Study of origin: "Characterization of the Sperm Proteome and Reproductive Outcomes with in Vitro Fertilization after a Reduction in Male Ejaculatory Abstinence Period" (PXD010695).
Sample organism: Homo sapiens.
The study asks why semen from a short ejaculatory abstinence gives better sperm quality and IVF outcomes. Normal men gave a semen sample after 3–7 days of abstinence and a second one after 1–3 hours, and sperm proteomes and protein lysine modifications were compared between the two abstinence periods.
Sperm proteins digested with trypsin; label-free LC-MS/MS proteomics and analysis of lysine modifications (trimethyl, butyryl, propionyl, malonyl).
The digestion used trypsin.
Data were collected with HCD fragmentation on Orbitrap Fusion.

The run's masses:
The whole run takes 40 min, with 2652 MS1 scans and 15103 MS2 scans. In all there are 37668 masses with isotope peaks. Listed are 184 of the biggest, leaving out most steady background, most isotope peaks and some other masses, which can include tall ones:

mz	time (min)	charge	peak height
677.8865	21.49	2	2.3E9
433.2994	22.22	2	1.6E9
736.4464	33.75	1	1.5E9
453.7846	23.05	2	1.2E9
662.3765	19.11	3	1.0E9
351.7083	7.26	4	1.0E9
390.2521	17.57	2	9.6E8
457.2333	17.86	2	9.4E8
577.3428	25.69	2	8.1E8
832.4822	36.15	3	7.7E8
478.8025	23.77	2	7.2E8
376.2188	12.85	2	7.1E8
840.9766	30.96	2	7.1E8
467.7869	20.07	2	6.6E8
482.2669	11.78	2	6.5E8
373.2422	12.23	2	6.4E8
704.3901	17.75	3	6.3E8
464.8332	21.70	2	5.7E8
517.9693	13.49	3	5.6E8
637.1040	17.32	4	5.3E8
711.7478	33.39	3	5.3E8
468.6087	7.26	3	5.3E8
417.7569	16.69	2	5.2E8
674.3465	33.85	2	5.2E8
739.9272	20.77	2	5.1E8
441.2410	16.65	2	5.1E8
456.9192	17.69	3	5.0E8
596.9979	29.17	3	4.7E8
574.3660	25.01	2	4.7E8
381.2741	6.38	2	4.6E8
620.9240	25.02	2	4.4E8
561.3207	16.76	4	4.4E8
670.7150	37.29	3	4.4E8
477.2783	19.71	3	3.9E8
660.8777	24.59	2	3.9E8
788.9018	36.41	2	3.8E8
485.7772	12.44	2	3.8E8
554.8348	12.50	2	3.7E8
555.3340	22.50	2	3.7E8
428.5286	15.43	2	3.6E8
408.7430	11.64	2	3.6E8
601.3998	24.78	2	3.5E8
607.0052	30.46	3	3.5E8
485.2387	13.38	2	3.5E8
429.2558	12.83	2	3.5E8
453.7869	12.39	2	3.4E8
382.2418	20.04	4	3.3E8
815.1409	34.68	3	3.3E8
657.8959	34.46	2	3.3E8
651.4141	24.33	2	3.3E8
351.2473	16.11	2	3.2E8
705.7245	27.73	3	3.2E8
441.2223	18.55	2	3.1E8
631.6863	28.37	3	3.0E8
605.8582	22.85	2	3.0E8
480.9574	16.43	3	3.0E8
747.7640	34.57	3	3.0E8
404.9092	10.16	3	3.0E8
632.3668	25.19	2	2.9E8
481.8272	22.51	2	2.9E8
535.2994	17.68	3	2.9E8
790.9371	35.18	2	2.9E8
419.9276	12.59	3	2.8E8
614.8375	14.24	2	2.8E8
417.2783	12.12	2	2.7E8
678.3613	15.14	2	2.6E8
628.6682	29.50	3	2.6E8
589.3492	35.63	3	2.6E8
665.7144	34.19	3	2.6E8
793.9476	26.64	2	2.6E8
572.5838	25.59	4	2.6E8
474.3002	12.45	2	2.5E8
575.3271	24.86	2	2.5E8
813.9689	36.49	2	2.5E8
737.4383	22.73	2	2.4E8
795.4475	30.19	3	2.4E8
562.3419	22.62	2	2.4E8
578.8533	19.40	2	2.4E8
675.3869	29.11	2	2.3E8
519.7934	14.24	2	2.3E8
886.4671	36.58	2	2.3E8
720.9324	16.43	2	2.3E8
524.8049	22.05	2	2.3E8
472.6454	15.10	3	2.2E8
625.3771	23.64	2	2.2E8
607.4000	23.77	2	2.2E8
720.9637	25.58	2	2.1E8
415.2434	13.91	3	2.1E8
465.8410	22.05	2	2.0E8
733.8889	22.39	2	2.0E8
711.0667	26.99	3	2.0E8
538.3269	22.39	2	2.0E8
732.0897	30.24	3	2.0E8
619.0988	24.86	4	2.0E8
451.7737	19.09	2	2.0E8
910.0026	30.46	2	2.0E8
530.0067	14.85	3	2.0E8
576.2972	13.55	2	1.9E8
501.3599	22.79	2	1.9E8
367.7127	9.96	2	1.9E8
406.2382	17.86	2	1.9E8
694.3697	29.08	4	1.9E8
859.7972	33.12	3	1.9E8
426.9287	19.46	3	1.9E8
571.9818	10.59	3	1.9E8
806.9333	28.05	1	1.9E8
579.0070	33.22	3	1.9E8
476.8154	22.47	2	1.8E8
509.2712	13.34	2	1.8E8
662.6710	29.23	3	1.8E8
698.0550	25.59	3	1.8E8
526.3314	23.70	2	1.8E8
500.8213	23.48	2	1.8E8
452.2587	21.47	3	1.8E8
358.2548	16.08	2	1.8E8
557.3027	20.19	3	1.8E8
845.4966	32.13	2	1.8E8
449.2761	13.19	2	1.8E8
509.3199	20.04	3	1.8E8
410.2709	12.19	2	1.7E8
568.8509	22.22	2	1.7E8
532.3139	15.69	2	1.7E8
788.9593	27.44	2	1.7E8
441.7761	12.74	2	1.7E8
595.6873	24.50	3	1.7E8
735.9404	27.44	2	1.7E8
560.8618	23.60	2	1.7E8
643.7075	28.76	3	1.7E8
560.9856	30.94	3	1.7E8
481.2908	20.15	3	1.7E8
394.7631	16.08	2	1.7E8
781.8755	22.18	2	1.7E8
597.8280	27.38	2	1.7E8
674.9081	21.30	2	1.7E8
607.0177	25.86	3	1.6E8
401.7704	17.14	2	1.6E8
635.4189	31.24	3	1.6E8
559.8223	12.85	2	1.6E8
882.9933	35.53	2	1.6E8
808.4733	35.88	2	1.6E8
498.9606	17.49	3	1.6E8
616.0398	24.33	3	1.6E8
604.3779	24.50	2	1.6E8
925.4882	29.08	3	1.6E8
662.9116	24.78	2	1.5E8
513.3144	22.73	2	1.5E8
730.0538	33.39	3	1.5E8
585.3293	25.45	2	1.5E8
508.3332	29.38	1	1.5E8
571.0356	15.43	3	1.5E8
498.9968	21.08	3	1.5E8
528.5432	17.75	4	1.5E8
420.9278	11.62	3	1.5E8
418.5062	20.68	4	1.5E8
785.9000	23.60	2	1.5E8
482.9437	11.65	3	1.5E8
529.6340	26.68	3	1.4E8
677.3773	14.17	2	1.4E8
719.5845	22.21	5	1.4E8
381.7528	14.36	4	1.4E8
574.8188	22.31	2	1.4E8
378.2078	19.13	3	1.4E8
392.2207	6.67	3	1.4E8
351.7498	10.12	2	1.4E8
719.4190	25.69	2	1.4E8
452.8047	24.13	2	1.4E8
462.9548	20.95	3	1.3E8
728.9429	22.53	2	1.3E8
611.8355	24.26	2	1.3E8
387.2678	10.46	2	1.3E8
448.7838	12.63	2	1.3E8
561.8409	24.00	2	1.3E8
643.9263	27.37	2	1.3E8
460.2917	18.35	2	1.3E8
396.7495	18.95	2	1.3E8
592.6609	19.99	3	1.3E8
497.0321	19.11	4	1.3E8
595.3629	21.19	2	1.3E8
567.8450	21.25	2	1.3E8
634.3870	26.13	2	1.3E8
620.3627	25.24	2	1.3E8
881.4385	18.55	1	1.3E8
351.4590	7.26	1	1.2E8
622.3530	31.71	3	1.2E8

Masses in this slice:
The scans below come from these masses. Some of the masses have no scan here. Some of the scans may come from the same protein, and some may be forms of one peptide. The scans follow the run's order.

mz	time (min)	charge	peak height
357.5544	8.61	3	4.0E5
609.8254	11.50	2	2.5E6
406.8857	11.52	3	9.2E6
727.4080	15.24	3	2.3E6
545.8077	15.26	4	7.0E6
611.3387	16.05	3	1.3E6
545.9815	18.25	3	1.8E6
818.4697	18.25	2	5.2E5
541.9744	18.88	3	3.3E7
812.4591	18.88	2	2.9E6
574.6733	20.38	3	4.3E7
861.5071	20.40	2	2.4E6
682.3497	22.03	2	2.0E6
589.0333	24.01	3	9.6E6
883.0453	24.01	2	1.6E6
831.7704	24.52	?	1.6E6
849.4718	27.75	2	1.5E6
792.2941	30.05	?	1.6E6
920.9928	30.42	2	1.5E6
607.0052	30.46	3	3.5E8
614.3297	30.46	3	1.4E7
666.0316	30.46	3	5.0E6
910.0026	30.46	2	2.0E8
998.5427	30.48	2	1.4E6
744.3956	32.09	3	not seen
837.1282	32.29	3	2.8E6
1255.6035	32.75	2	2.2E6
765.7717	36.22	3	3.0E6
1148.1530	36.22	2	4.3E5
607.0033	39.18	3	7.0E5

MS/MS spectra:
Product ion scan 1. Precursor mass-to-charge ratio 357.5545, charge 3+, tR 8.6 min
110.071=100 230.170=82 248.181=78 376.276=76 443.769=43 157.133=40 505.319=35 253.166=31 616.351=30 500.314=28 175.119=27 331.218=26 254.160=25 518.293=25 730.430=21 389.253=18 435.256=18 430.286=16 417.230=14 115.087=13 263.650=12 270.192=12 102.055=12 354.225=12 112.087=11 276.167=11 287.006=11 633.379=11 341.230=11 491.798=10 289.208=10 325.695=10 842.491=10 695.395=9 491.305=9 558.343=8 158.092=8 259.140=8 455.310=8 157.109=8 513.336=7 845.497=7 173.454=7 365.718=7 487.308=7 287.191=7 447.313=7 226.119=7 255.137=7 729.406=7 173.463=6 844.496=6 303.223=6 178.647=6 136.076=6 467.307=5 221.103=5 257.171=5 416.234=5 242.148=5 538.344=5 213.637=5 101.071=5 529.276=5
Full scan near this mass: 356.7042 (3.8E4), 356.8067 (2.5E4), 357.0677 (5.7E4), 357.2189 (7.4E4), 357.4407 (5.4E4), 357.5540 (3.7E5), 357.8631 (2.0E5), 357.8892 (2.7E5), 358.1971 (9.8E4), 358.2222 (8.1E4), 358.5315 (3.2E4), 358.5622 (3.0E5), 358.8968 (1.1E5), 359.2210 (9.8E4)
Fragment ions: none made
Best match: unassigned

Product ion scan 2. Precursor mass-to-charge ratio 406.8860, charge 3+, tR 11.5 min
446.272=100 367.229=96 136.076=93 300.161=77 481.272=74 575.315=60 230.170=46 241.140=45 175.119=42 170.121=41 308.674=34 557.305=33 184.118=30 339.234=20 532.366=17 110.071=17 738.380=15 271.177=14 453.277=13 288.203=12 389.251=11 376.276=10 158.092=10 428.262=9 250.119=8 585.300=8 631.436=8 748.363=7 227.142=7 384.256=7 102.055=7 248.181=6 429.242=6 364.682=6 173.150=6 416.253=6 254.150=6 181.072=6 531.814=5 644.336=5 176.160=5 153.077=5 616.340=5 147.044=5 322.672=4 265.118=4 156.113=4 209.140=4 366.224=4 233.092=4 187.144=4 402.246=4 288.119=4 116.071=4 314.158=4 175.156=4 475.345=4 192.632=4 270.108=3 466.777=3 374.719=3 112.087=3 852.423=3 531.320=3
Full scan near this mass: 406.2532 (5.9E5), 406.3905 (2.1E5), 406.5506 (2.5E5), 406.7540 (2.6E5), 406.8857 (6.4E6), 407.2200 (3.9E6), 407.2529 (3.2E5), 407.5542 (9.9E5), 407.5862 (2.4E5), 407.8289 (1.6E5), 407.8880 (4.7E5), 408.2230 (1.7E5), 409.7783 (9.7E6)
Fragment ions:
m/z 175.119: y(1) +R
m/z 288.203: y(2) +L
m/z 389.251: y(3) +T
m/z 446.272: y(4) +G
m/z 575.315: y(5) +E
m/z 738.380: y(6) +Y
m/z 852.423: y(7) +N
m/z 367.229: b(1) +[+229.1629]-H
m/z 184.118: b(1)++
m/z 481.272: b(2) +N
m/z 241.140: b(2)++
m/z 644.336: b(3) +Y
m/z 322.672: b(3)++
m/z 158.092: y(1)-NH3
m/z 271.177: y(2)-NH3
m/z 428.262: y(4)-H2O
m/z 429.242: y(4)-NH3
m/z 557.305: y(5)-H2O
m/z 314.158: b(3)-NH3++
m/z 339.234: a(1)
m/z 453.277: a(2)
m/z 616.340: a(3)
m/z 270.108: internal EGT-H2O
m/z 288.119: internal EGT
m/z 102.055: imm(E)
m/z 110.071: imm(H)
m/z 112.087: imm(R-NH3)
m/z 136.076: imm(Y)
m/z 230.170: tag ion
Best match: [+229.1629]-HNYEGTLR (99%)

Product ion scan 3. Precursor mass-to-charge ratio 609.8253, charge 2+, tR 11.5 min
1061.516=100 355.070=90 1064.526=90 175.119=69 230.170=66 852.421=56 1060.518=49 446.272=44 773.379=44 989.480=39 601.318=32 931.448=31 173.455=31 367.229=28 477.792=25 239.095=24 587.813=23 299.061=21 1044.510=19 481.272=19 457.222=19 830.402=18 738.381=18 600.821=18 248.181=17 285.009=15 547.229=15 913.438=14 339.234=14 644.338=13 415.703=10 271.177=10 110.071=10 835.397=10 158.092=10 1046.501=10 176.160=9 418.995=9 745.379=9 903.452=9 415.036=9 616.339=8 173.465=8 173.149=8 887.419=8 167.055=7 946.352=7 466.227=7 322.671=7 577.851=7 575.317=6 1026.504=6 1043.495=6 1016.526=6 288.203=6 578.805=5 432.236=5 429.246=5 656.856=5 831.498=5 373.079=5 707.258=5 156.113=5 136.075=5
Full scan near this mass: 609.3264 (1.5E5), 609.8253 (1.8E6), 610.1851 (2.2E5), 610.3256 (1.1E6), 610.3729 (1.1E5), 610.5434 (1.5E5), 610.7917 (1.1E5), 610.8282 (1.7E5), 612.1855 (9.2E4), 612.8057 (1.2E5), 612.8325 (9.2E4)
Same neutral mass as scan 2, in a different charge state and at about the same time. Shared peaks include scan 2's b(2), b(3), y(1), y(2), y(4), y(5), y(6) and y(7).
Fragment ions:
m/z 175.119: y(1) +R
m/z 288.203: y(2) +L
m/z 446.272: y(4) +GT
m/z 575.317: y(5) +E
m/z 738.381: y(6) +Y
m/z 852.421: y(7) +N
m/z 367.229: b(1) +[+229.1629]-H
m/z 481.272: b(2) +N
m/z 644.338: b(3) +Y
m/z 773.379: b(4) +E
m/z 830.402: b(5) +G
m/z 415.703: b(5)++
m/z 931.448: b(6) +T
m/z 466.227: b(6)++
m/z 158.092: y(1)-NH3
m/z 271.177: y(2)-NH3
m/z 429.246: y(4)-NH3
m/z 835.397: y(7)-NH3
m/z 913.438: b(6)-H2O
m/z 457.222: b(6)-H2O++
m/z 339.234: a(1)
m/z 616.339: a(3)
m/z 745.379: a(4)
m/z 903.452: a(6)
m/z 600.821: p-H2O++
m/z 601.318: p-NH3++
m/z 110.071: imm(H)
m/z 136.075: imm(Y)
m/z 230.170: tag ion
Best match: [+229.1629]-HNYEGTLR (99%)

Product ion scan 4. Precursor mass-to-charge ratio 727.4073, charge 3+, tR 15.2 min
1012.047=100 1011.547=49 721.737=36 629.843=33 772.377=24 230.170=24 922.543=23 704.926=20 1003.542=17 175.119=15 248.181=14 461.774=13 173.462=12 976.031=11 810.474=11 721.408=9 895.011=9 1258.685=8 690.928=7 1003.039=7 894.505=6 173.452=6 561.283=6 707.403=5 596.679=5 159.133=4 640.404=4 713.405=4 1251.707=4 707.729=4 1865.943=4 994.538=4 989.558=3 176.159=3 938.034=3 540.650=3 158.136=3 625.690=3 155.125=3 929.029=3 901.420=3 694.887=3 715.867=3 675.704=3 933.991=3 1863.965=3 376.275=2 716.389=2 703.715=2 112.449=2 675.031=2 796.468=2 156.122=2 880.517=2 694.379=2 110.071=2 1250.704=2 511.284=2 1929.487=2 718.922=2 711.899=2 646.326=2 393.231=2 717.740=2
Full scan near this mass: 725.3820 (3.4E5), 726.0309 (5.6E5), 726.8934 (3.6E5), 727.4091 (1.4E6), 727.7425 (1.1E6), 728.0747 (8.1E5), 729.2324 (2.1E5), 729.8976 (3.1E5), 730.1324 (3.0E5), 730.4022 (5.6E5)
Fragment ions:
m/z 175.119: y(1) +R
m/z 561.283: y(5)
m/z 772.377: y(7) +PN
m/z 901.420: y(8) +E
m/z 1258.685: y(9) +K[+229.1629]
m/z 629.843: y(9)++
m/z 715.867: y(11)++ +GD
m/z 393.231: b(1) +[+229.1629]-Y
m/z 922.543: b(4) +K[+229.1629]GD
m/z 461.774: b(4)++
m/z 640.404: b(5)++ +K[+229.1629]
m/z 704.926: b(6)++ +E
m/z 810.474: b(8)++ +PN
m/z 938.034: b(11)++ +PAS
m/z 929.029: b(11)-H2O++
m/z 721.408: p-H2O+++
m/z 721.737: p-NH3+++
m/z 230.170: tag ion
Best match: [+229.1629]-YK[+229.1629]GDK[+229.1629]EPNPASMR (99%)

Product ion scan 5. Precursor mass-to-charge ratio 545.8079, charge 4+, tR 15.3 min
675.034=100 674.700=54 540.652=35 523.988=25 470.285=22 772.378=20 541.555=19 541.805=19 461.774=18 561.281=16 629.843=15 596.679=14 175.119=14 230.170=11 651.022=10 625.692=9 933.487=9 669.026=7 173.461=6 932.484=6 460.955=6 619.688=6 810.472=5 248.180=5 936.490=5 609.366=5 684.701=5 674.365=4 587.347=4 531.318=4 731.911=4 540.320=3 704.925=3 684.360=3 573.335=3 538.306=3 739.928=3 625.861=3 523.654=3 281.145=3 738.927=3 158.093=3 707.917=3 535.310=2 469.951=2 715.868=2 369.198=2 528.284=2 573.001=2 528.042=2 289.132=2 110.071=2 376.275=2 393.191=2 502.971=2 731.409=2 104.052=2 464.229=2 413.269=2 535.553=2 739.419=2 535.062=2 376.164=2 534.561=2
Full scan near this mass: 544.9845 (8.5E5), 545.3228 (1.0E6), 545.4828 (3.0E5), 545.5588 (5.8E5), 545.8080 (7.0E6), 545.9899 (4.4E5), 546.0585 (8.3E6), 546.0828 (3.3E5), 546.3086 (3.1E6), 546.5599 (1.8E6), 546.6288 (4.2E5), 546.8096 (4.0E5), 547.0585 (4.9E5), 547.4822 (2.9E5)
Same neutral mass as scan 4, in a different charge state and at about the same time. Shared peaks include that scan's b(4)++, b(6)++, b(8)++, y(1), y(5), y(7), y(9)++ and y(11)++.
Fragment ions:
m/z 175.119: y(1) +R
m/z 393.191: y(3) +SM
m/z 464.229: y(4) +A
m/z 561.281: y(5) +P
m/z 281.145: y(5)++
m/z 772.378: y(7) +PN
m/z 629.843: y(9)++ +K[+229.1629]E
m/z 715.868: y(11)++ +GD
m/z 461.774: b(4)++
m/z 704.925: b(6)++ +K[+229.1629]E
m/z 470.285: b(6)+++
m/z 810.472: b(8)++ +PN
m/z 540.652: b(8)+++
m/z 573.001: b(9)+++ +P
m/z 596.679: b(10)+++ +A
m/z 625.692: b(11)+++ +S
m/z 158.093: y(1)-NH3
m/z 289.132: y(2)-NH3
m/z 376.164: y(3)-NH3
m/z 541.555: p-NH3++++
m/z 104.052: imm(M)
m/z 230.170: tag ion
m/z 541.805: p-NH3++++ isotope
m/z 573.335: b(9)+++ isotope
Best match: [+229.1629]-YK[+229.1629]GDK[+229.1629]EPNPASMR (99%)

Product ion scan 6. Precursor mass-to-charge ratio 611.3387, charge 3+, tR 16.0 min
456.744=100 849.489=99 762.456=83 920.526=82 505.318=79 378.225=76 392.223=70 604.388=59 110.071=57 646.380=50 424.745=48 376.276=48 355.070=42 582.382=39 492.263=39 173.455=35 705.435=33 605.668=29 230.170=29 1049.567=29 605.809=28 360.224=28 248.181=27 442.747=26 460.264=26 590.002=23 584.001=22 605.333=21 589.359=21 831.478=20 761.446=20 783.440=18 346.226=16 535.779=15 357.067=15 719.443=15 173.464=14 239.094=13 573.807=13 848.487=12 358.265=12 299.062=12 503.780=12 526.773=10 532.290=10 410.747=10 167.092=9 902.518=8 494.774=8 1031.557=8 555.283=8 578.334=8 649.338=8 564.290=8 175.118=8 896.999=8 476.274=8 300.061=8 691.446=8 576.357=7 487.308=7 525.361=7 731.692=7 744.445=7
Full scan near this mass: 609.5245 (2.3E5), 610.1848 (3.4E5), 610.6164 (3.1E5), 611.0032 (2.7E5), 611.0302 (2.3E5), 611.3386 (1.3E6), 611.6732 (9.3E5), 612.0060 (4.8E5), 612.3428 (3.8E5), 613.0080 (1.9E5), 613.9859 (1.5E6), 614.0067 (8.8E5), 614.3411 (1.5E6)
Fragment ions:
m/z 376.276: y(1) +K[+229.1629]
m/z 505.318: y(2) +E
m/z 604.388: y(3) +V
m/z 705.435: y(4) +T
m/z 762.456: y(5) +G
m/z 849.489: y(6) +S
m/z 920.526: y(7) +A
m/z 1049.567: y(8) +E
m/z 476.274: b(2) +[+229.1629]-M[+15.9949]V
m/z 589.359: b(3) +L
m/z 646.380: b(4) +G
m/z 783.440: b(5) +H
m/z 392.223: b(5)++
m/z 456.744: b(6)++ +E
m/z 492.263: b(7)++ +A
m/z 535.779: b(8)++ +S
m/z 564.290: b(9)++ +G
m/z 358.265: y(1)-H2O
m/z 487.308: y(2)-H2O
m/z 744.445: y(5)-H2O
m/z 831.478: y(6)-H2O
m/z 902.518: y(7)-H2O
m/z 1031.557: y(8)-H2O
m/z 525.361: b(3)-CH4SO
m/z 582.382: b(4)-CH4SO
m/z 719.443: b(5)-CH4SO
m/z 848.487: b(6)-CH4SO
m/z 526.773: b(8)-H2O++
m/z 555.283: b(9)-H2O++
m/z 605.809: b(10)-H2O++
m/z 590.002: p-CH4SO+++
m/z 605.333: p-H2O+++
m/z 605.668: p-NH3+++
m/z 110.071: imm(H)
m/z 230.170: tag ion
Best match: [+229.1629]-M[+15.9949]VLGHEASGTVEK[+229.1629] (99%)

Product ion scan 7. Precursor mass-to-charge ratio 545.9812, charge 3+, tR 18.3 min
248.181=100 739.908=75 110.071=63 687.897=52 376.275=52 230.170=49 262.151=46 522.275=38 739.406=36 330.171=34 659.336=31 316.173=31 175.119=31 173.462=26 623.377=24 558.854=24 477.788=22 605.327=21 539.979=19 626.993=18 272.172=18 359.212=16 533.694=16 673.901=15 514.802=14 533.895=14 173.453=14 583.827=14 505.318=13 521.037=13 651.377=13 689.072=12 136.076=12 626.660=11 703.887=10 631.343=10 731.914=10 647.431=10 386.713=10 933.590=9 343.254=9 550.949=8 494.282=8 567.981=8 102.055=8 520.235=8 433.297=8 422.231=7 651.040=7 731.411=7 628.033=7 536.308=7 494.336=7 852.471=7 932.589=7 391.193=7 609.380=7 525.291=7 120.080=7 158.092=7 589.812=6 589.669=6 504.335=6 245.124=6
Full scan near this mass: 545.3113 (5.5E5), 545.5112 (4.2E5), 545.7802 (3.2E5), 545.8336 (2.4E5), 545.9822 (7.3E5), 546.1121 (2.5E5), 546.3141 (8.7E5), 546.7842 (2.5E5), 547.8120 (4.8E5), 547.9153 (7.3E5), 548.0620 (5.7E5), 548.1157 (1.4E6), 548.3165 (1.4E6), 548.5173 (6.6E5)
Fragment ions:
m/z 175.119: y(1) +R
m/z 262.151: y(2) +S
m/z 391.193: y(3) +E
m/z 520.235: y(4) +E
m/z 343.254: b(1) +[+229.1629]-L
m/z 494.336: b(5)++
m/z 558.854: b(6)++ +E
m/z 623.377: b(7)++ +E
m/z 687.897: b(8)++ +E
m/z 731.411: b(9)++ +S
m/z 158.092: y(1)-NH3
m/z 245.124: y(2)-NH3
m/z 539.979: p-H2O+++
m/z 102.055: imm(E)
m/z 230.170: tag ion
m/z 731.914: b(9)++ isotope
Best match: [+229.1629]-LK[+229.1629]SSLEEESR (99%)

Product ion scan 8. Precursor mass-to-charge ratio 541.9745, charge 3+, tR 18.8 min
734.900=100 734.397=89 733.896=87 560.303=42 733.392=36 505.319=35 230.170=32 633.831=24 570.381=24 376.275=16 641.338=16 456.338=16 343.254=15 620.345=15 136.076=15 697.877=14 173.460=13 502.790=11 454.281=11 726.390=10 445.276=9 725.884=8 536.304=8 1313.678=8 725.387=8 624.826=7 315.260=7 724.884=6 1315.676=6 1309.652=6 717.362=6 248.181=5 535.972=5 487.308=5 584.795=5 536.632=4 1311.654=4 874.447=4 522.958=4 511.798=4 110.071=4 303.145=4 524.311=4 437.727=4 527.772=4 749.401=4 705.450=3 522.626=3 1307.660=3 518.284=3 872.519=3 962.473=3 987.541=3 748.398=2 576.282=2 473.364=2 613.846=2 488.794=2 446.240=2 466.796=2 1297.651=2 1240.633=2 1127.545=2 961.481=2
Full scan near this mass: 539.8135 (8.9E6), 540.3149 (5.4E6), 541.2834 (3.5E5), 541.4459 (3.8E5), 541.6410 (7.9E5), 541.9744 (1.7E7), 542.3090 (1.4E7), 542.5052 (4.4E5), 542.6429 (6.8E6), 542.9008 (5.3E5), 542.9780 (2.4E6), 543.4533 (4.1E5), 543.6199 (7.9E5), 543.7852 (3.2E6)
Fragment ions:
m/z 376.275: y(1) +K[+229.1629]
m/z 505.319: y(2) +E
m/z 620.345: y(3) +D
m/z 446.240: y(5)++ +RD
m/z 527.772: y(6)++ +Y
m/z 584.795: y(7)++ +N
m/z 641.338: y(8)++ +I
m/z 343.254: b(1) +[+229.1629]-I
m/z 456.338: b(2) +I
m/z 570.381: b(3) +N
m/z 445.276: b(5)++ +YR
m/z 502.790: b(6)++ +D
m/z 560.303: b(7)++ +D
m/z 624.826: b(8)++ +E
m/z 487.308: y(2)-H2O
m/z 717.362: y(4)-H2O
m/z 874.447: y(5)-NH3
m/z 437.727: y(5)-NH3++
m/z 576.282: y(7)-NH3++
m/z 872.519: b(5)-NH3
m/z 987.541: b(6)-NH3
m/z 315.260: a(1)
m/z 535.972: p-H2O+++
m/z 536.304: p-NH3+++
m/z 136.076: imm(Y)
m/z 230.170: tag ion
Best match: [+229.1629]-IINYRDDEK[+229.1629] (99%)

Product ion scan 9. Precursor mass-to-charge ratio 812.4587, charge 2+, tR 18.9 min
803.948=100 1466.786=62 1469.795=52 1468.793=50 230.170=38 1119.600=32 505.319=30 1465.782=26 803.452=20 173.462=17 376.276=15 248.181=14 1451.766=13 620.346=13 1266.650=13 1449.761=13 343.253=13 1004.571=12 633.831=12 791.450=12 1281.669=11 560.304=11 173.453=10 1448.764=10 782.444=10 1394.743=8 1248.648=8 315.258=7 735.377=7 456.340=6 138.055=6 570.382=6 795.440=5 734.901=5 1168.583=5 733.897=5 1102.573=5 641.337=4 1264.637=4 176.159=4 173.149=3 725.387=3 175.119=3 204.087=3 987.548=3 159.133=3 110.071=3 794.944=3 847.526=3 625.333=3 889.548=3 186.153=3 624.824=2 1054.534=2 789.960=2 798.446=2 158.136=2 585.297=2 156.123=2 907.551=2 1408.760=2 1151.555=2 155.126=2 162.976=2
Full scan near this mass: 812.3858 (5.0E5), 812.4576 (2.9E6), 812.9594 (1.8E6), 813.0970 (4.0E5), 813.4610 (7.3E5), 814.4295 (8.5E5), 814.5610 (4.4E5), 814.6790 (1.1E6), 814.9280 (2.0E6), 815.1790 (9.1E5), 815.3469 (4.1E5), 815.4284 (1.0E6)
Same neutral mass as scan 8, in a different charge state and at about the same time. The peaks in common include scan 8's b(2), b(3), b(7)++, b(8)++, y(1), y(2), y(3) and y(8)++.
Fragment ions:
m/z 376.276: y(1) +K[+229.1629]
m/z 505.319: y(2) +E
m/z 620.346: y(3) +D
m/z 735.377: y(4) +D
m/z 1054.534: y(6) +YR
m/z 1168.583: y(7) +N
m/z 1281.669: y(8) +I
m/z 641.337: y(8)++
m/z 343.253: b(1) +[+229.1629]-I
m/z 456.340: b(2) +I
m/z 570.382: b(3) +N
m/z 889.548: b(5) +YR
m/z 1004.571: b(6) +D
m/z 1119.600: b(7) +D
m/z 560.304: b(7)++
m/z 1248.648: b(8) +E
m/z 624.824: b(8)++
m/z 1151.555: y(7)-NH3
m/z 1264.637: y(8)-NH3
m/z 987.548: b(6)-NH3
m/z 1102.573: b(7)-NH3
m/z 315.258: a(1)
m/z 803.452: p-H2O++
m/z 803.948: p-NH3++
m/z 230.170: tag ion
Best match: [+229.1629]-IINYRDDEK[+229.1629] (99%)

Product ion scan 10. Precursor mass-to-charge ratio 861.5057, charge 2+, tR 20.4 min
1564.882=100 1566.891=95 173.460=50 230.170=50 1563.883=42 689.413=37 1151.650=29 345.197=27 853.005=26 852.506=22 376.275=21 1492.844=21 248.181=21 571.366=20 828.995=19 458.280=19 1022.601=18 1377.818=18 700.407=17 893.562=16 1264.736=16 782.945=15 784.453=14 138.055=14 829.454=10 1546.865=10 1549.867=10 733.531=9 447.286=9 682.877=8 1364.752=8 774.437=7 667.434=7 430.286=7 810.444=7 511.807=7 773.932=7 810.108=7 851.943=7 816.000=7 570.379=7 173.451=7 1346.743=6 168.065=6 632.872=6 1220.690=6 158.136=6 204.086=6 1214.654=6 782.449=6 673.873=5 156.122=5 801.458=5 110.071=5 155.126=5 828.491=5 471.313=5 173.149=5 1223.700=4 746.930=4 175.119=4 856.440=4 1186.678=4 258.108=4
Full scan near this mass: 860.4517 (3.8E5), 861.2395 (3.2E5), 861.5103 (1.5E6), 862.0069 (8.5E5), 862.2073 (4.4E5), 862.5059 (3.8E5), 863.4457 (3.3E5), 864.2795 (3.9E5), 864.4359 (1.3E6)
Fragment ions:
m/z 376.275: y(1) +K[+229.1629]
m/z 733.531: y(2) +K[+229.1629]
m/z 893.562: y(3) +C[+57.0215]
m/z 1022.601: y(4) +E
m/z 511.807: y(4)++
m/z 1151.650: y(5) +E
m/z 1264.736: y(6) +L
m/z 632.872: y(6)++
m/z 1377.818: y(7) +L
m/z 689.413: y(7)++
m/z 345.197: b(1) +[+229.1629]-D
m/z 458.280: b(2) +L
m/z 571.366: b(3) +L
m/z 700.407: b(4) +E
m/z 829.454: b(5) +E
m/z 1346.743: b(7) +C[+57.0215]K[+229.1629]
m/z 673.873: b(7)++
m/z 430.286: a(2)
m/z 801.458: a(5)
m/z 852.506: p-H2O++
m/z 230.170: tag ion
m/z 853.005: p-H2O++ isotope
Best match: [+229.1629]-DLLEEC[+57.0215]K[+229.1629]K[+229.1629] (99%)

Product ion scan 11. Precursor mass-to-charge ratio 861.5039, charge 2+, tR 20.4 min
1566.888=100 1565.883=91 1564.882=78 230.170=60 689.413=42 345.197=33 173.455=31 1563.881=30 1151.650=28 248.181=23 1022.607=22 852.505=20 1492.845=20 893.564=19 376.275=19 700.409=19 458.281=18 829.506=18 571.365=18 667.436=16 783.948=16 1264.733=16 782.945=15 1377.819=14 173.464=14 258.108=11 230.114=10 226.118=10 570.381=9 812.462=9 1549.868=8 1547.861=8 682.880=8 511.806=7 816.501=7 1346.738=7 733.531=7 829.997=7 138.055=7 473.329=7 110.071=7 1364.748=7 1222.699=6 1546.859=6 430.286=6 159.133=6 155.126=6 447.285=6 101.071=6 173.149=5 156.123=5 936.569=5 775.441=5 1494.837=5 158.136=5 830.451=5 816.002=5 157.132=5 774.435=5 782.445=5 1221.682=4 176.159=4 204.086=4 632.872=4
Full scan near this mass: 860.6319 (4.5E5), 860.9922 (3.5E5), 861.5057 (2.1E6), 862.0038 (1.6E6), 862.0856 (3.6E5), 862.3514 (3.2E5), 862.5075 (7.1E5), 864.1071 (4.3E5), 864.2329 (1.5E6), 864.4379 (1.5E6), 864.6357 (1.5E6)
Same precursor as scan 10 and at about the same time. The peaks in common include that scan's y(3), y(4), y(4)++, y(5), y(6), y(6)++, y(7) and y(7)++.
Fragment ions:
m/z 376.275: y(1) +K[+229.1629]
m/z 733.531: y(2) +K[+229.1629]
m/z 893.564: y(3) +C[+57.0215]
m/z 1022.607: y(4) +E
m/z 511.806: y(4)++
m/z 1151.650: y(5) +E
m/z 1264.733: y(6) +L
m/z 632.872: y(6)++
m/z 1377.819: y(7) +L
m/z 689.413: y(7)++
m/z 345.197: b(1) +[+229.1629]-D
m/z 458.281: b(2) +L
m/z 571.365: b(3) +L
m/z 700.409: b(4) +E
m/z 1346.738: b(7) +EC[+57.0215]K[+229.1629]
m/z 430.286: a(2)
m/z 852.505: p-H2O++
m/z 230.170: tag ion
Best match: [+229.1629]-DLLEEC[+57.0215]K[+229.1629]K[+229.1629] (99%)

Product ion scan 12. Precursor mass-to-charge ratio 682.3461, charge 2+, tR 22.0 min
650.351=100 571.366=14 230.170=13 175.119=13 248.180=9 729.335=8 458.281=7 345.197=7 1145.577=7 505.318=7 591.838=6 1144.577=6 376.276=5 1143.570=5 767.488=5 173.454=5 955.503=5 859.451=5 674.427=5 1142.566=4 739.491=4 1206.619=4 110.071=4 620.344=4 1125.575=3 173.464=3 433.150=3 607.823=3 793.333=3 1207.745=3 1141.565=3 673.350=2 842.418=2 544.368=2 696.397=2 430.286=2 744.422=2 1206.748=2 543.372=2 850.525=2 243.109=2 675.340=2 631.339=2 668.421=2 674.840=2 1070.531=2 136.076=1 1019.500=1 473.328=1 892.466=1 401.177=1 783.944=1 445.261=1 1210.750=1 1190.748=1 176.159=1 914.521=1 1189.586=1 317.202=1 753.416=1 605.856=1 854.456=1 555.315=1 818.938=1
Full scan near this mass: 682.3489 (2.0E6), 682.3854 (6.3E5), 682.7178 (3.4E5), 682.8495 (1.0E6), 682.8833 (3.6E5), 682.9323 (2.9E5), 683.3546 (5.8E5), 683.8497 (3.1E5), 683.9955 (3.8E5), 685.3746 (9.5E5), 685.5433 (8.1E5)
Fragment ions:
m/z 175.119: y(1) +R
m/z 793.333: y(6)
m/z 1019.500: y(8) +LL
m/z 345.197: b(1) +[+229.1629]-D
m/z 458.281: b(2) +L
m/z 571.366: b(3) +L
m/z 668.421: b(4) +P
m/z 767.488: b(5) +V
m/z 914.521: b(6) +M[+15.9949]
m/z 1189.586: b(8) +C[+57.0215]D
m/z 433.150: y(3)-NH3
m/z 729.335: y(6)-CH4SO
m/z 842.418: y(7)-CH4SO
m/z 955.503: y(8)-CH4SO
m/z 850.525: b(6)-CH4SO
m/z 1125.575: b(8)-CH4SO
m/z 317.202: a(1)
m/z 430.286: a(2)
m/z 543.372: a(3)
m/z 739.491: a(5)
m/z 650.351: p-CH4SO++
m/z 673.350: p-H2O++
m/z 230.170: tag ion
Best match: [+229.1629]-DLLPVM[+15.9949]C[+57.0215]DR (90%)

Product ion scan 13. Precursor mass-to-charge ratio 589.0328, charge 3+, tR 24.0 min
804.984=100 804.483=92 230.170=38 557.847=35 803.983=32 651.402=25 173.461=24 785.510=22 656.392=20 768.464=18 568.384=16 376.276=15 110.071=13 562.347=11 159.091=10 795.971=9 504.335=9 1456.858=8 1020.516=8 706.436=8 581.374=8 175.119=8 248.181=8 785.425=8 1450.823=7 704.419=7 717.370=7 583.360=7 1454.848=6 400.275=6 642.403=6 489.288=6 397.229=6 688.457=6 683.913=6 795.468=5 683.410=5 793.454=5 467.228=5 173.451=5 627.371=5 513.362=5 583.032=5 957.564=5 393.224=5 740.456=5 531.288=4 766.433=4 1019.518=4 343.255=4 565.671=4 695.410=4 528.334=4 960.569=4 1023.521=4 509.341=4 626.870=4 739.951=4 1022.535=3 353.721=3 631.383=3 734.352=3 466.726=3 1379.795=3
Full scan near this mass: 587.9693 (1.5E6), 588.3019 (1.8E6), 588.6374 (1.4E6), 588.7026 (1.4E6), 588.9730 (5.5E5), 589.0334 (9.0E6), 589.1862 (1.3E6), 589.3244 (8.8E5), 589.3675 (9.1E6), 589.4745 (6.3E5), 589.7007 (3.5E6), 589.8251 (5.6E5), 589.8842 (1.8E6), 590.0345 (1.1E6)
Fragment ions:
m/z 376.276: y(1) +K[+229.1629]
m/z 504.335: y(2) +Q
m/z 651.402: y(3) +F
m/z 766.433: y(4) +D
m/z 562.347: y(5)++ +K[+229.1629]
m/z 626.870: y(6)++ +E
m/z 683.410: y(7)++ +L
m/z 739.951: y(8)++ +L
m/z 400.275: b(2) +[+229.1629]-GL
m/z 513.362: b(3) +L
m/z 642.403: b(4) +E
m/z 557.847: b(6)++ +K[+229.1629]D
m/z 631.383: b(7)++ +F
m/z 695.410: b(8)++ +Q
m/z 583.032: p-H2O+++
m/z 583.360: p-NH3+++
m/z 230.170: tag ion
m/z 627.371: y(6)++ isotope
m/z 683.913: y(7)++ isotope
m/z 740.456: y(8)++ isotope
Best match: [+229.1629]-GLLEK[+229.1629]DFQK[+229.1629] (99%)

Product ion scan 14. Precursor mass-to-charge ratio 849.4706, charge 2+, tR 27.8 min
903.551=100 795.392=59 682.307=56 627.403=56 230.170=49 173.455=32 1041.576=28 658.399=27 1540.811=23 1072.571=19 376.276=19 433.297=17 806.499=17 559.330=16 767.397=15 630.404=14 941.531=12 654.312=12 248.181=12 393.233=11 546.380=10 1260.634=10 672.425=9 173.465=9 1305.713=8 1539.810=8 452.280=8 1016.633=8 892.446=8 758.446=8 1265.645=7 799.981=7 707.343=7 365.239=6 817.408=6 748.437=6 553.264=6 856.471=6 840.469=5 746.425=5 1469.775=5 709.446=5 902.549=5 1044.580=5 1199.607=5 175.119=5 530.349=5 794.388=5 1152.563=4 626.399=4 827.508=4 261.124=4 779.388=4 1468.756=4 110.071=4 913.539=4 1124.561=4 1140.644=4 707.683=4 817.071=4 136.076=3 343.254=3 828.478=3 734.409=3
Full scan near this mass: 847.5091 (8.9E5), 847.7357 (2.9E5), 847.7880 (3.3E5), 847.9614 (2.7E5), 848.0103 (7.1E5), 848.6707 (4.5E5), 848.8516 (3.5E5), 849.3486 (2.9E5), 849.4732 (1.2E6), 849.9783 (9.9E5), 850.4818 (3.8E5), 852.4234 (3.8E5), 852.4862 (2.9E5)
Fragment ions:
m/z 376.276: y(1) +K[+229.1629]
m/z 433.297: y(2) +G
m/z 546.380: y(3) +L
m/z 709.446: y(4) +Y
m/z 806.499: y(5) +P
m/z 903.551: y(6) +P
m/z 452.280: y(6)++
m/z 1016.633: y(7) +L
m/z 1305.713: y(9) +C[+57.0215]E
m/z 393.233: b(1) +[+229.1629]-Y
m/z 553.264: b(2) +C[+57.0215]
m/z 682.307: b(3) +E
m/z 795.392: b(4) +L
m/z 892.446: b(5) +P
m/z 1152.563: b(7) +PY
m/z 1265.645: b(8) +L
m/z 365.239: a(1)
m/z 654.312: a(3)
m/z 767.397: a(4)
m/z 1124.561: a(7)
m/z 840.469: p-H2O++
m/z 261.124: internal PY
m/z 136.076: imm(Y)
m/z 230.170: tag ion
Best match: [+229.1629]-YC[+57.0215]ELPPYLGK[+229.1629] (99%)

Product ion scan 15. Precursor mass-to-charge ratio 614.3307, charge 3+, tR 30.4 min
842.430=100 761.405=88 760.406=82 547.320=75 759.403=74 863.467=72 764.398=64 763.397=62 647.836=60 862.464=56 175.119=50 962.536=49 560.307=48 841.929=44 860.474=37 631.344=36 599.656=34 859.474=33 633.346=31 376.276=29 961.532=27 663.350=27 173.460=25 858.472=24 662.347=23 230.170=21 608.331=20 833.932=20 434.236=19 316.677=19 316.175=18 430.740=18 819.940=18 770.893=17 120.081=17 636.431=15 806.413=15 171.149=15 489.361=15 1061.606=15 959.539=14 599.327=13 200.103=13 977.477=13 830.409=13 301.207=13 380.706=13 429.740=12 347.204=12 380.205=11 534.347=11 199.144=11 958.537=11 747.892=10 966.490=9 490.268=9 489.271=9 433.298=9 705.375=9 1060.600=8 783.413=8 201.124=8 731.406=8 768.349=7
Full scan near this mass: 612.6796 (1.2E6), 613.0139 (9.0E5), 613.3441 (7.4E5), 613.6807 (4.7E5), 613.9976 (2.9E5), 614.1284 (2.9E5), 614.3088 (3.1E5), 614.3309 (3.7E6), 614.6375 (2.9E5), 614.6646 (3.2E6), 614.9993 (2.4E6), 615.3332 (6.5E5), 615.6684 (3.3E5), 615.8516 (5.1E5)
Fragment ions: none made
Best match: not identified

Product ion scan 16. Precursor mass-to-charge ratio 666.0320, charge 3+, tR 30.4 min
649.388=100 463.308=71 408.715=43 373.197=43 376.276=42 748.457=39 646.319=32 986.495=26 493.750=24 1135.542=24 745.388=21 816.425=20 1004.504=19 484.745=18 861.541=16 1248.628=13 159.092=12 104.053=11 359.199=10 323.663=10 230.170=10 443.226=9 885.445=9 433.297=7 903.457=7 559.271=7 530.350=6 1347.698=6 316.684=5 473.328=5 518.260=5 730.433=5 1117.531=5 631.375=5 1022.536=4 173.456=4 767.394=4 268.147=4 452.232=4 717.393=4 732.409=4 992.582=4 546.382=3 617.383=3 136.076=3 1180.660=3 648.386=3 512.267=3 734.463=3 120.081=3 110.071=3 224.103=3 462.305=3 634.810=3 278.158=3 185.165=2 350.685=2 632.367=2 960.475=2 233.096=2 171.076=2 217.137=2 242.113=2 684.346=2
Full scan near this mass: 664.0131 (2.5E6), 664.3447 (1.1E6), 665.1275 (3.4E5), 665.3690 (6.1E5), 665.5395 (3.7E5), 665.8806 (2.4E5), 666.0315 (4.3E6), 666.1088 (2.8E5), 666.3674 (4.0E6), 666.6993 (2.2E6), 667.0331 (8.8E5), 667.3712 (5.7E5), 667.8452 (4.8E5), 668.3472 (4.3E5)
Fragment ions:
m/z 376.276: y(1) +K[+229.1629]
m/z 463.308: y(2) +S
m/z 649.388: y(3) +W
m/z 748.457: y(4) +V
m/z 861.541: y(5) +L
m/z 992.582: y(6) +M
m/z 1180.660: y(8) +ST
m/z 518.260: b(3) +[+229.1629]-AGC[+57.0215]
m/z 646.319: b(4) +Q
m/z 745.388: b(5) +V
m/z 816.425: b(6) +A
m/z 903.457: b(7) +S
m/z 1004.504: b(8) +T
m/z 1135.542: b(9) +M
m/z 1248.628: b(10) +L
m/z 1347.698: b(11) +V
m/z 631.375: y(3)-H2O
m/z 632.367: y(3)-NH3
m/z 316.684: y(3)-NH3++
m/z 885.445: b(7)-H2O
m/z 986.495: b(8)-H2O
m/z 1117.531: b(9)-H2O
m/z 717.393: a(5)
m/z 233.096: internal TM
m/z 104.053: imm(M)
m/z 159.092: imm(W)
m/z 230.170: tag ion
Best match: [+229.1629]-AGC[+57.0215]QVASTMLVWSK[+229.1629] (99%)

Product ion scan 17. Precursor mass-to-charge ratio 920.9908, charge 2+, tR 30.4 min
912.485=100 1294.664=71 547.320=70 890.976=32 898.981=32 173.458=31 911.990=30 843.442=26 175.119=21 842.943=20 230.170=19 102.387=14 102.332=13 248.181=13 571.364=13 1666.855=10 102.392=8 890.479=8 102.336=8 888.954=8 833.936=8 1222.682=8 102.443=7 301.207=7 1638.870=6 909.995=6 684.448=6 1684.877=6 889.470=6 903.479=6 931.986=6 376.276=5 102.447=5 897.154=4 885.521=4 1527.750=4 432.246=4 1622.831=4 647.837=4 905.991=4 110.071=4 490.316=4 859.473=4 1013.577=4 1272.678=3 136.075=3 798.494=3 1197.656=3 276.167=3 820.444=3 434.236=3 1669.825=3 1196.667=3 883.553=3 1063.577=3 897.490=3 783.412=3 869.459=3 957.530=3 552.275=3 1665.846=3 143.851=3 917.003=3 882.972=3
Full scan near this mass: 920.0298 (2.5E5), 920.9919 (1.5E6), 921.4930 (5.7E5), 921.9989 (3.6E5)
Fragment ions:
m/z 175.119: y(1) +R
m/z 276.167: y(2) +T
m/z 434.236: y(4) +SA
m/z 547.320: y(5) +L
m/z 301.207: b(1) +[+229.1629]-A
m/z 432.246: b(2) +M
m/z 1294.664: b(11)
m/z 1666.855: b(15)
m/z 1638.870: a(15)
m/z 911.990: p-H2O++
m/z 912.485: p-NH3++
m/z 230.170: tag ion
Best match: [+229.1629]-AMGAAQVVVTDLSATR, carrying a sodium ion in place of a proton (+21.982 Da) at an undetermined site (40%)

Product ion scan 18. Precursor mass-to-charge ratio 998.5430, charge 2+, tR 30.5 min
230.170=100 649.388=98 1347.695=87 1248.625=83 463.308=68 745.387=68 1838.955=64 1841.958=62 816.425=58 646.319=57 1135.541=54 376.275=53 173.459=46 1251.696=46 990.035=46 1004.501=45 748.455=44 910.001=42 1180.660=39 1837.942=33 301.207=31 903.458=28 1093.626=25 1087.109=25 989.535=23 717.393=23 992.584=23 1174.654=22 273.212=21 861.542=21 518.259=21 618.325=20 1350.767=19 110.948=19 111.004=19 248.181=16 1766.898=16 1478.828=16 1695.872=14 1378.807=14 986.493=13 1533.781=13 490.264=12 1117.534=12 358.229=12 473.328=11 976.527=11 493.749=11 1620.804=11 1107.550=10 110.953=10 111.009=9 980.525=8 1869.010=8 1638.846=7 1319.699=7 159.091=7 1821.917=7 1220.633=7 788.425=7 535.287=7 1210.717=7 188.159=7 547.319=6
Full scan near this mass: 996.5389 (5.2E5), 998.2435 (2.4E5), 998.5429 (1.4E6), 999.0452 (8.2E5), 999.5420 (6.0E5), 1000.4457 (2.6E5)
Same neutral mass as scan 16, in a different charge state and at about the same time. Recurring here: scan 16's b(11), y(1), y(2), y(3), y(4), y(5), y(6) and y(8).
Fragment ions:
m/z 376.275: y(1) +K[+229.1629]
m/z 463.308: y(2) +S
m/z 649.388: y(3) +W
m/z 748.455: y(4) +V
m/z 861.542: y(5) +L
m/z 992.584: y(6) +M
m/z 1093.626: y(7) +T
m/z 547.319: y(7)++
m/z 1180.660: y(8) +S
m/z 1251.696: y(9) +A
m/z 1350.767: y(10) +V
m/z 1478.828: y(11) +Q
m/z 1638.846: y(12) +C[+57.0215]
m/z 1695.872: y(13) +G
m/z 301.207: b(1) +[+229.1629]-A
m/z 358.229: b(2) +G
m/z 518.259: b(3) +C[+57.0215]
m/z 646.319: b(4) +Q
m/z 745.387: b(5) +V
m/z 816.425: b(6) +A
m/z 903.458: b(7) +S
m/z 1004.501: b(8) +T
m/z 1135.541: b(9) +M
m/z 1248.625: b(10) +L
m/z 1347.695: b(11) +V
m/z 1533.781: b(12) +W
m/z 1620.804: b(13) +S
m/z 986.493: b(8)-H2O
m/z 1117.534: b(9)-H2O
m/z 273.212: a(1)
m/z 490.264: a(3)
m/z 618.325: a(4)
m/z 717.393: a(5)
m/z 788.425: a(6)
m/z 1107.550: a(9)
m/z 1220.633: a(10)
m/z 1319.699: a(11)
m/z 989.535: p-H2O++
m/z 990.035: p-NH3++
m/z 159.091: imm(W)
m/z 230.170: tag ion
Best match: [+229.1629]-AGC[+57.0215]QVASTMLVWSK[+229.1629] (99%)

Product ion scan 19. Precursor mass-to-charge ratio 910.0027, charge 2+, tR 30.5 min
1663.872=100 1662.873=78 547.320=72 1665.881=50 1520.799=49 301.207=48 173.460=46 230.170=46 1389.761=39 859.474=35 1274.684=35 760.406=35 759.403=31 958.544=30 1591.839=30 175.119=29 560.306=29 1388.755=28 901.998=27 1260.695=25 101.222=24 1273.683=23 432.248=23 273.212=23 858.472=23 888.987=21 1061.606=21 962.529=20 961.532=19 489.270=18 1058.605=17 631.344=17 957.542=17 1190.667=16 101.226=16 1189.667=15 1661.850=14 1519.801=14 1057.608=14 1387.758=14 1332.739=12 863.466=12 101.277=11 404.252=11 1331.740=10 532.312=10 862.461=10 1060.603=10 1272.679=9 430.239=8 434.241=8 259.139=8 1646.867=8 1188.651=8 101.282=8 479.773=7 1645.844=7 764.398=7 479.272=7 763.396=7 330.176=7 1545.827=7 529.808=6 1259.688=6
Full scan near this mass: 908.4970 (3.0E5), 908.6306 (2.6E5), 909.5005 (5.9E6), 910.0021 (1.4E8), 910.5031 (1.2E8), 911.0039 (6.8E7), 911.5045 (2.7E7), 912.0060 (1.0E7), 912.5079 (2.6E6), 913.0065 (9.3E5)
Fragment ions:
m/z 175.119: y(1) +R
m/z 434.241: y(4) +SAT
m/z 547.320: y(5) +L
m/z 763.396: y(7) +TD
m/z 862.461: y(8) +V
m/z 961.532: y(9) +V
m/z 1060.603: y(10) +V
m/z 1188.651: y(11) +Q
m/z 1259.688: y(12) +A
m/z 1387.758: y(14) +GA
m/z 301.207: b(1) +[+229.1629]-A
m/z 432.248: b(2) +M
m/z 489.270: b(3) +G
m/z 560.306: b(4) +A
m/z 631.344: b(5) +A
m/z 759.403: b(6) +Q
m/z 858.472: b(7) +V
m/z 957.542: b(8) +V
m/z 1272.679: b(11) +VTD
m/z 259.139: y(2)-NH3
m/z 330.176: y(3)-NH3
m/z 273.212: a(1)
m/z 404.252: a(2)
m/z 532.312: a(4)
m/z 230.170: tag ion
m/z 962.529: y(9) isotope
Best match: [+229.1629]-AMGAAQVVVTDLSATR (99%)

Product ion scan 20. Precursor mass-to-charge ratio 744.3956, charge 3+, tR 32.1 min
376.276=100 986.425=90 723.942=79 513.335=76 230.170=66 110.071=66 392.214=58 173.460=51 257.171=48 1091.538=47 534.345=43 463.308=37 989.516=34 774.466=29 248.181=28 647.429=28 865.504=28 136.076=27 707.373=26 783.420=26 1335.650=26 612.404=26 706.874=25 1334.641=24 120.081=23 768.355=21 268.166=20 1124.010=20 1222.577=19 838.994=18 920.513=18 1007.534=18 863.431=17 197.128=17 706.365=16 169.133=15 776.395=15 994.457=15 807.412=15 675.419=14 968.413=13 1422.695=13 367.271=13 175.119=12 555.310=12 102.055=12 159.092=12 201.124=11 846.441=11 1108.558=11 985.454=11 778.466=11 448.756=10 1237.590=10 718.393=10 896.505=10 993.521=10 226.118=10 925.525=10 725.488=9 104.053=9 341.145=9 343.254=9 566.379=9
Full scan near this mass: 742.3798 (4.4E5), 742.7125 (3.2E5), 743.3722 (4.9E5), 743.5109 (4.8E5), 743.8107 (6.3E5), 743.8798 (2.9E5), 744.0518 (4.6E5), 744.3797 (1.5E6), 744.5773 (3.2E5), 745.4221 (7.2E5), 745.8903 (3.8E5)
Fragment ions:
m/z 376.276: y(1) +K[+229.1629]
m/z 463.308: y(2) +S
m/z 534.345: y(3) +A
m/z 647.429: y(4) +L
m/z 778.466: y(5) +M
m/z 865.504: y(6) +S
m/z 768.355: b(4)
m/z 986.425: b(5) +W[+31.9898]
m/z 968.413: b(5)-H2O
m/z 268.166: internal PVA
m/z 104.053: imm(M)
m/z 136.076: imm(Y)
m/z 159.092: imm(W)
m/z 230.170: tag ion
Best match: [+229.1629]-YC[+57.0215]NTW[+31.9898]PVAISMLASK[+229.1629] (90%)

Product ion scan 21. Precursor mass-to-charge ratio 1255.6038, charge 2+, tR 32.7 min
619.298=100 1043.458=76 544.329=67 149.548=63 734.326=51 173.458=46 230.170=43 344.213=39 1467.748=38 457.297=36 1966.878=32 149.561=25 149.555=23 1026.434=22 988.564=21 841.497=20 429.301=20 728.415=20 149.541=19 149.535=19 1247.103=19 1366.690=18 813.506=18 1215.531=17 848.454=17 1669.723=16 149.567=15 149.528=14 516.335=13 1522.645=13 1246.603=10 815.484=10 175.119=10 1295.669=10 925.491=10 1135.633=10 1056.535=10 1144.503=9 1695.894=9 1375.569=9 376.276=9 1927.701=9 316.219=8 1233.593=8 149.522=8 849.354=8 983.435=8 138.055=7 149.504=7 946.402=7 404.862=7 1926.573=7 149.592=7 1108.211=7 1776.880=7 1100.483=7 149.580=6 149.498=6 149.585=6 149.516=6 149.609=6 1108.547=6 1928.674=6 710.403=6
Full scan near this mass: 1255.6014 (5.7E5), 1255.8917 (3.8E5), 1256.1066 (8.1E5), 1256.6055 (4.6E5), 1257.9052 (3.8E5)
Fragment ions:
m/z 175.119: y(1) +R
m/z 619.298: y(5)
m/z 734.326: y(6) +D
m/z 849.354: y(7) +D
m/z 946.402: y(8) +P
m/z 1043.458: y(9) +P
m/z 1144.503: y(10) +T
m/z 1215.531: y(11) +A
m/z 1375.569: y(12) +C[+57.0215]
m/z 1522.645: y(13) +F
m/z 1669.723: y(14) +F
m/z 1966.878: y(17) +PSI
m/z 344.213: b(1) +[+229.1629]-N
m/z 457.297: b(2) +L
m/z 544.329: b(3) +S
m/z 728.415: b(5) +PS
m/z 841.497: b(6) +I
m/z 988.564: b(7) +F
m/z 1135.633: b(8) +F
m/z 1295.669: b(9) +C[+57.0215]
m/z 1366.690: b(10) +A
m/z 1467.748: b(11) +T
m/z 1776.880: b(14) +PPD
m/z 1026.434: y(9)-NH3
m/z 710.403: b(5)-H2O
m/z 316.219: a(1)
m/z 429.301: a(2)
m/z 516.335: a(3)
m/z 813.506: a(6)
m/z 1246.603: p-H2O++
m/z 230.170: tag ion
m/z 1247.103: p-H2O++ isotope
Best match: [+229.1629]-NLSPSIFFC[+57.0215]ATPPDDGNLC[+57.0215]R (99%)

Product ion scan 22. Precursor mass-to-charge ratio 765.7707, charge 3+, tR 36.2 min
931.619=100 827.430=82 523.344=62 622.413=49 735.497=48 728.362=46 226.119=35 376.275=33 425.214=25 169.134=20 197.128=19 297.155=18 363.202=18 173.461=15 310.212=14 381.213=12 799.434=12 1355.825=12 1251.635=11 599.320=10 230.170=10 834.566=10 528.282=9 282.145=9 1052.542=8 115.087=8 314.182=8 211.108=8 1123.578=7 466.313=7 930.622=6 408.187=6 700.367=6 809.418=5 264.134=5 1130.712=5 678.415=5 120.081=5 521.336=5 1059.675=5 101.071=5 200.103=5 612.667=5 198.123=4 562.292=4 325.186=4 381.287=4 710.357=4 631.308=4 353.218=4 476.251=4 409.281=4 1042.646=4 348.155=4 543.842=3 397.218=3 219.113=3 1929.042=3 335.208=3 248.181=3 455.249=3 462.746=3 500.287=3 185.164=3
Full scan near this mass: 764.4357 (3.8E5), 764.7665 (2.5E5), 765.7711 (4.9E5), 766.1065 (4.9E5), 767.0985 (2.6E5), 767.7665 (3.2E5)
Fragment ions:
m/z 376.275: y(1) +K[+229.1629]
m/z 523.344: y(2) +F
m/z 622.413: y(3) +V
m/z 735.497: y(4) +L
m/z 834.566: y(5) +V
m/z 931.619: y(6) +P
m/z 466.313: y(6)++
m/z 1059.675: y(7) +Q
m/z 1130.712: y(8) +A
m/z 1355.825: y(10) +PQ
m/z 678.415: y(10)++
m/z 211.108: b(2) +[+42.0106]-AP
m/z 1042.646: y(7)-NH3
m/z 476.251: b(5)-H2O
m/z 169.134: internal VP-CO
m/z 197.128: internal VP
m/z 198.123: internal PQ-CO
m/z 200.103: internal QA
m/z 219.113: internal FA
m/z 226.119: internal PQ
m/z 264.134: internal PPS-H2O
m/z 282.145: internal PPS
m/z 297.155: internal PQA
m/z 310.212: internal PVL
m/z 325.186: internal VPQ
m/z 348.155: internal FAE
m/z 381.213: internal PPSV
m/z 409.281: internal PVLV
m/z 425.214: internal PQAQ
m/z 528.282: internal PPSVF
m/z 599.320: internal PPSVFA
m/z 631.308: internal PSVFAE
m/z 101.071: imm(Q)
m/z 120.081: imm(F)
m/z 230.170: tag ion
Best match: [+42.0106]-APPSVFAEVPQAQPVLVFK[+229.1629] (99%)

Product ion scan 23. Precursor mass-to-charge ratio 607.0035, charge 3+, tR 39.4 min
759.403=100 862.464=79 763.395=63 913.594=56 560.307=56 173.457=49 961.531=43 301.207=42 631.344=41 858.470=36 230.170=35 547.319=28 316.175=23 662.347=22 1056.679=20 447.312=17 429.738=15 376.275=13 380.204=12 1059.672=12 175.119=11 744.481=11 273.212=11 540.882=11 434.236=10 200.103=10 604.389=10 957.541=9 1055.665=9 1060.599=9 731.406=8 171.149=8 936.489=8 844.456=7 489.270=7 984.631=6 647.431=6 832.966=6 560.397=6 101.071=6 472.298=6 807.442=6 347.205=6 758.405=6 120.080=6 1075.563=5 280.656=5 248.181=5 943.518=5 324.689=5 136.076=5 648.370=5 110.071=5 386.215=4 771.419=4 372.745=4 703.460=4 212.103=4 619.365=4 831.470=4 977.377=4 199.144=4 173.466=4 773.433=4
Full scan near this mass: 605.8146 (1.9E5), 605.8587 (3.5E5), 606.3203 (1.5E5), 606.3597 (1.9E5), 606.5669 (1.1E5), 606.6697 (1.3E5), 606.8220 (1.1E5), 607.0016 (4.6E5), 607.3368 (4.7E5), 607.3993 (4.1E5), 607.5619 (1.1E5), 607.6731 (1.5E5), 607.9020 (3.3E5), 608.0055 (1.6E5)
Same neutral mass as scan 19, at another charge, but 9 min later. The peaks in common include that scan's b(8), y(1), y(4), y(5), y(7), y(8), y(9) and y(10).
Fragment ions:
m/z 175.119: y(1) +R
m/z 347.205: y(3) +AT
m/z 434.236: y(4) +S
m/z 547.319: y(5) +L
m/z 662.347: y(6) +D
m/z 763.395: y(7) +T
m/z 862.464: y(8) +V
m/z 961.531: y(9) +V
m/z 1060.599: y(10) +V
m/z 301.207: b(1) +[+229.1629]-A
m/z 489.270: b(3) +MG
m/z 560.307: b(4) +A
m/z 631.344: b(5) +A
m/z 759.403: b(6) +Q
m/z 858.470: b(7) +V
m/z 957.541: b(8) +V
m/z 844.456: y(8)-H2O
m/z 943.518: y(9)-H2O
m/z 273.212: a(1)
m/z 731.406: a(6)
m/z 171.149: internal VV-CO
m/z 199.144: internal VV
m/z 200.103: internal AQ
m/z 101.071: imm(Q)
m/z 230.170: tag ion
Best match: [+229.1629]-AMGAAQVVVTDLSATR (99%)

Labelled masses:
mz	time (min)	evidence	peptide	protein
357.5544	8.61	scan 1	unassigned	-
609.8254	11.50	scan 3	[+229.1629]-HNYEGTLR	USP7
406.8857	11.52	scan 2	[+229.1629]-HNYEGTLR	USP7
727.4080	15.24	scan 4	[+229.1629]-YK[+229.1629]GDK[+229.1629]EPNPASMR	RALGAPB
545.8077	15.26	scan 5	[+229.1629]-YK[+229.1629]GDK[+229.1629]EPNPASMR	RALGAPB
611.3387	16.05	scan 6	[+229.1629]-M[+15.9949]VLGHEASGTVEK[+229.1629]	SORD
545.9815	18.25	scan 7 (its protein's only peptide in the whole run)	[+229.1629]-LK[+229.1629]SSLEEESR	PPL (rests on one peptide)
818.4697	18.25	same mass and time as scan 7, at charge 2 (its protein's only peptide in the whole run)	[+229.1629]-LK[+229.1629]SSLEEESR	PPL (rests on one peptide)
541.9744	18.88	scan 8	[+229.1629]-IINYRDDEK[+229.1629]	USP7
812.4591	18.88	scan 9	[+229.1629]-IINYRDDEK[+229.1629]	USP7
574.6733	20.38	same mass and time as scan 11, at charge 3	[+229.1629]-DLLEEC[+57.0215]K[+229.1629]K[+229.1629]	USP7
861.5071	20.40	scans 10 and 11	[+229.1629]-DLLEEC[+57.0215]K[+229.1629]K[+229.1629]	USP7
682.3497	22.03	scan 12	[+229.1629]-DLLPVM[+15.9949]C[+57.0215]DR	USP7
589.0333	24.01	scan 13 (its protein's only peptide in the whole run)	[+229.1629]-GLLEK[+229.1629]DFQK[+229.1629]	SHMT1 (rests on one peptide)
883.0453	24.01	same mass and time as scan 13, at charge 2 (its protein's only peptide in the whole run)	[+229.1629]-GLLEK[+229.1629]DFQK[+229.1629]	SHMT1 (rests on one peptide)
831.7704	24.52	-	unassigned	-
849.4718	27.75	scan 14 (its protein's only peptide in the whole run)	[+229.1629]-YC[+57.0215]ELPPYLGK[+229.1629]	GDPD1 (rests on one peptide)
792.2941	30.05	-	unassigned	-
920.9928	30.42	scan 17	[+229.1629]-AMGAAQVVVTDLSATR with a sodium ion in place of a proton (+21.982 Da); the site is not settled (only a guess)	SORD, if the peptide is right
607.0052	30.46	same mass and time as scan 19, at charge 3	[+229.1629]-AMGAAQVVVTDLSATR	SORD
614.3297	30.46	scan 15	unassigned	-
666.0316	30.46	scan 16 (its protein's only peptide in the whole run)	[+229.1629]-AGC[+57.0215]QVASTMLVWSK[+229.1629]	NEU1 (rests on one peptide)
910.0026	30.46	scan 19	[+229.1629]-AMGAAQVVVTDLSATR	SORD
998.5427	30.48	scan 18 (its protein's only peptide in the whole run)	[+229.1629]-AGC[+57.0215]QVASTMLVWSK[+229.1629]	NEU1 (rests on one peptide)
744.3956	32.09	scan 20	[+229.1629]-YC[+57.0215]NTW[+31.9898]PVAISMLASK[+229.1629]	SORD
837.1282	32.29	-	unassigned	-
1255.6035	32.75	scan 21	[+229.1629]-NLSPSIFFC[+57.0215]ATPPDDGNLC[+57.0215]R	SORD
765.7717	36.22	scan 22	[+42.0106]-APPSVFAEVPQAQPVLVFK[+229.1629]	GOT1
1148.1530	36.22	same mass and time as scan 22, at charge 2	[+42.0106]-APPSVFAEVPQAQPVLVFK[+229.1629]	GOT1
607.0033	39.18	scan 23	[+229.1629]-AMGAAQVVVTDLSATR	SORD

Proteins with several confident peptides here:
- Scans 2, 3, 8, 9, 10, 11 and 12: 4 peptides of Ubiquitin carboxyl-terminal hydrolase 7 (USP7, Q93009). These scans cover residues 140-148, 715-723, 855-862 and 920-927 of its 1102 residues.
- Scans 6, 19, 20, 21 and 23: 4 peptides of Sorbitol dehydrogenase (SORD, Q00796). These scans cover residues 66-78, 112-131, 194-209 and 300-314 of its 357 residues. Scan 17 may belong here too.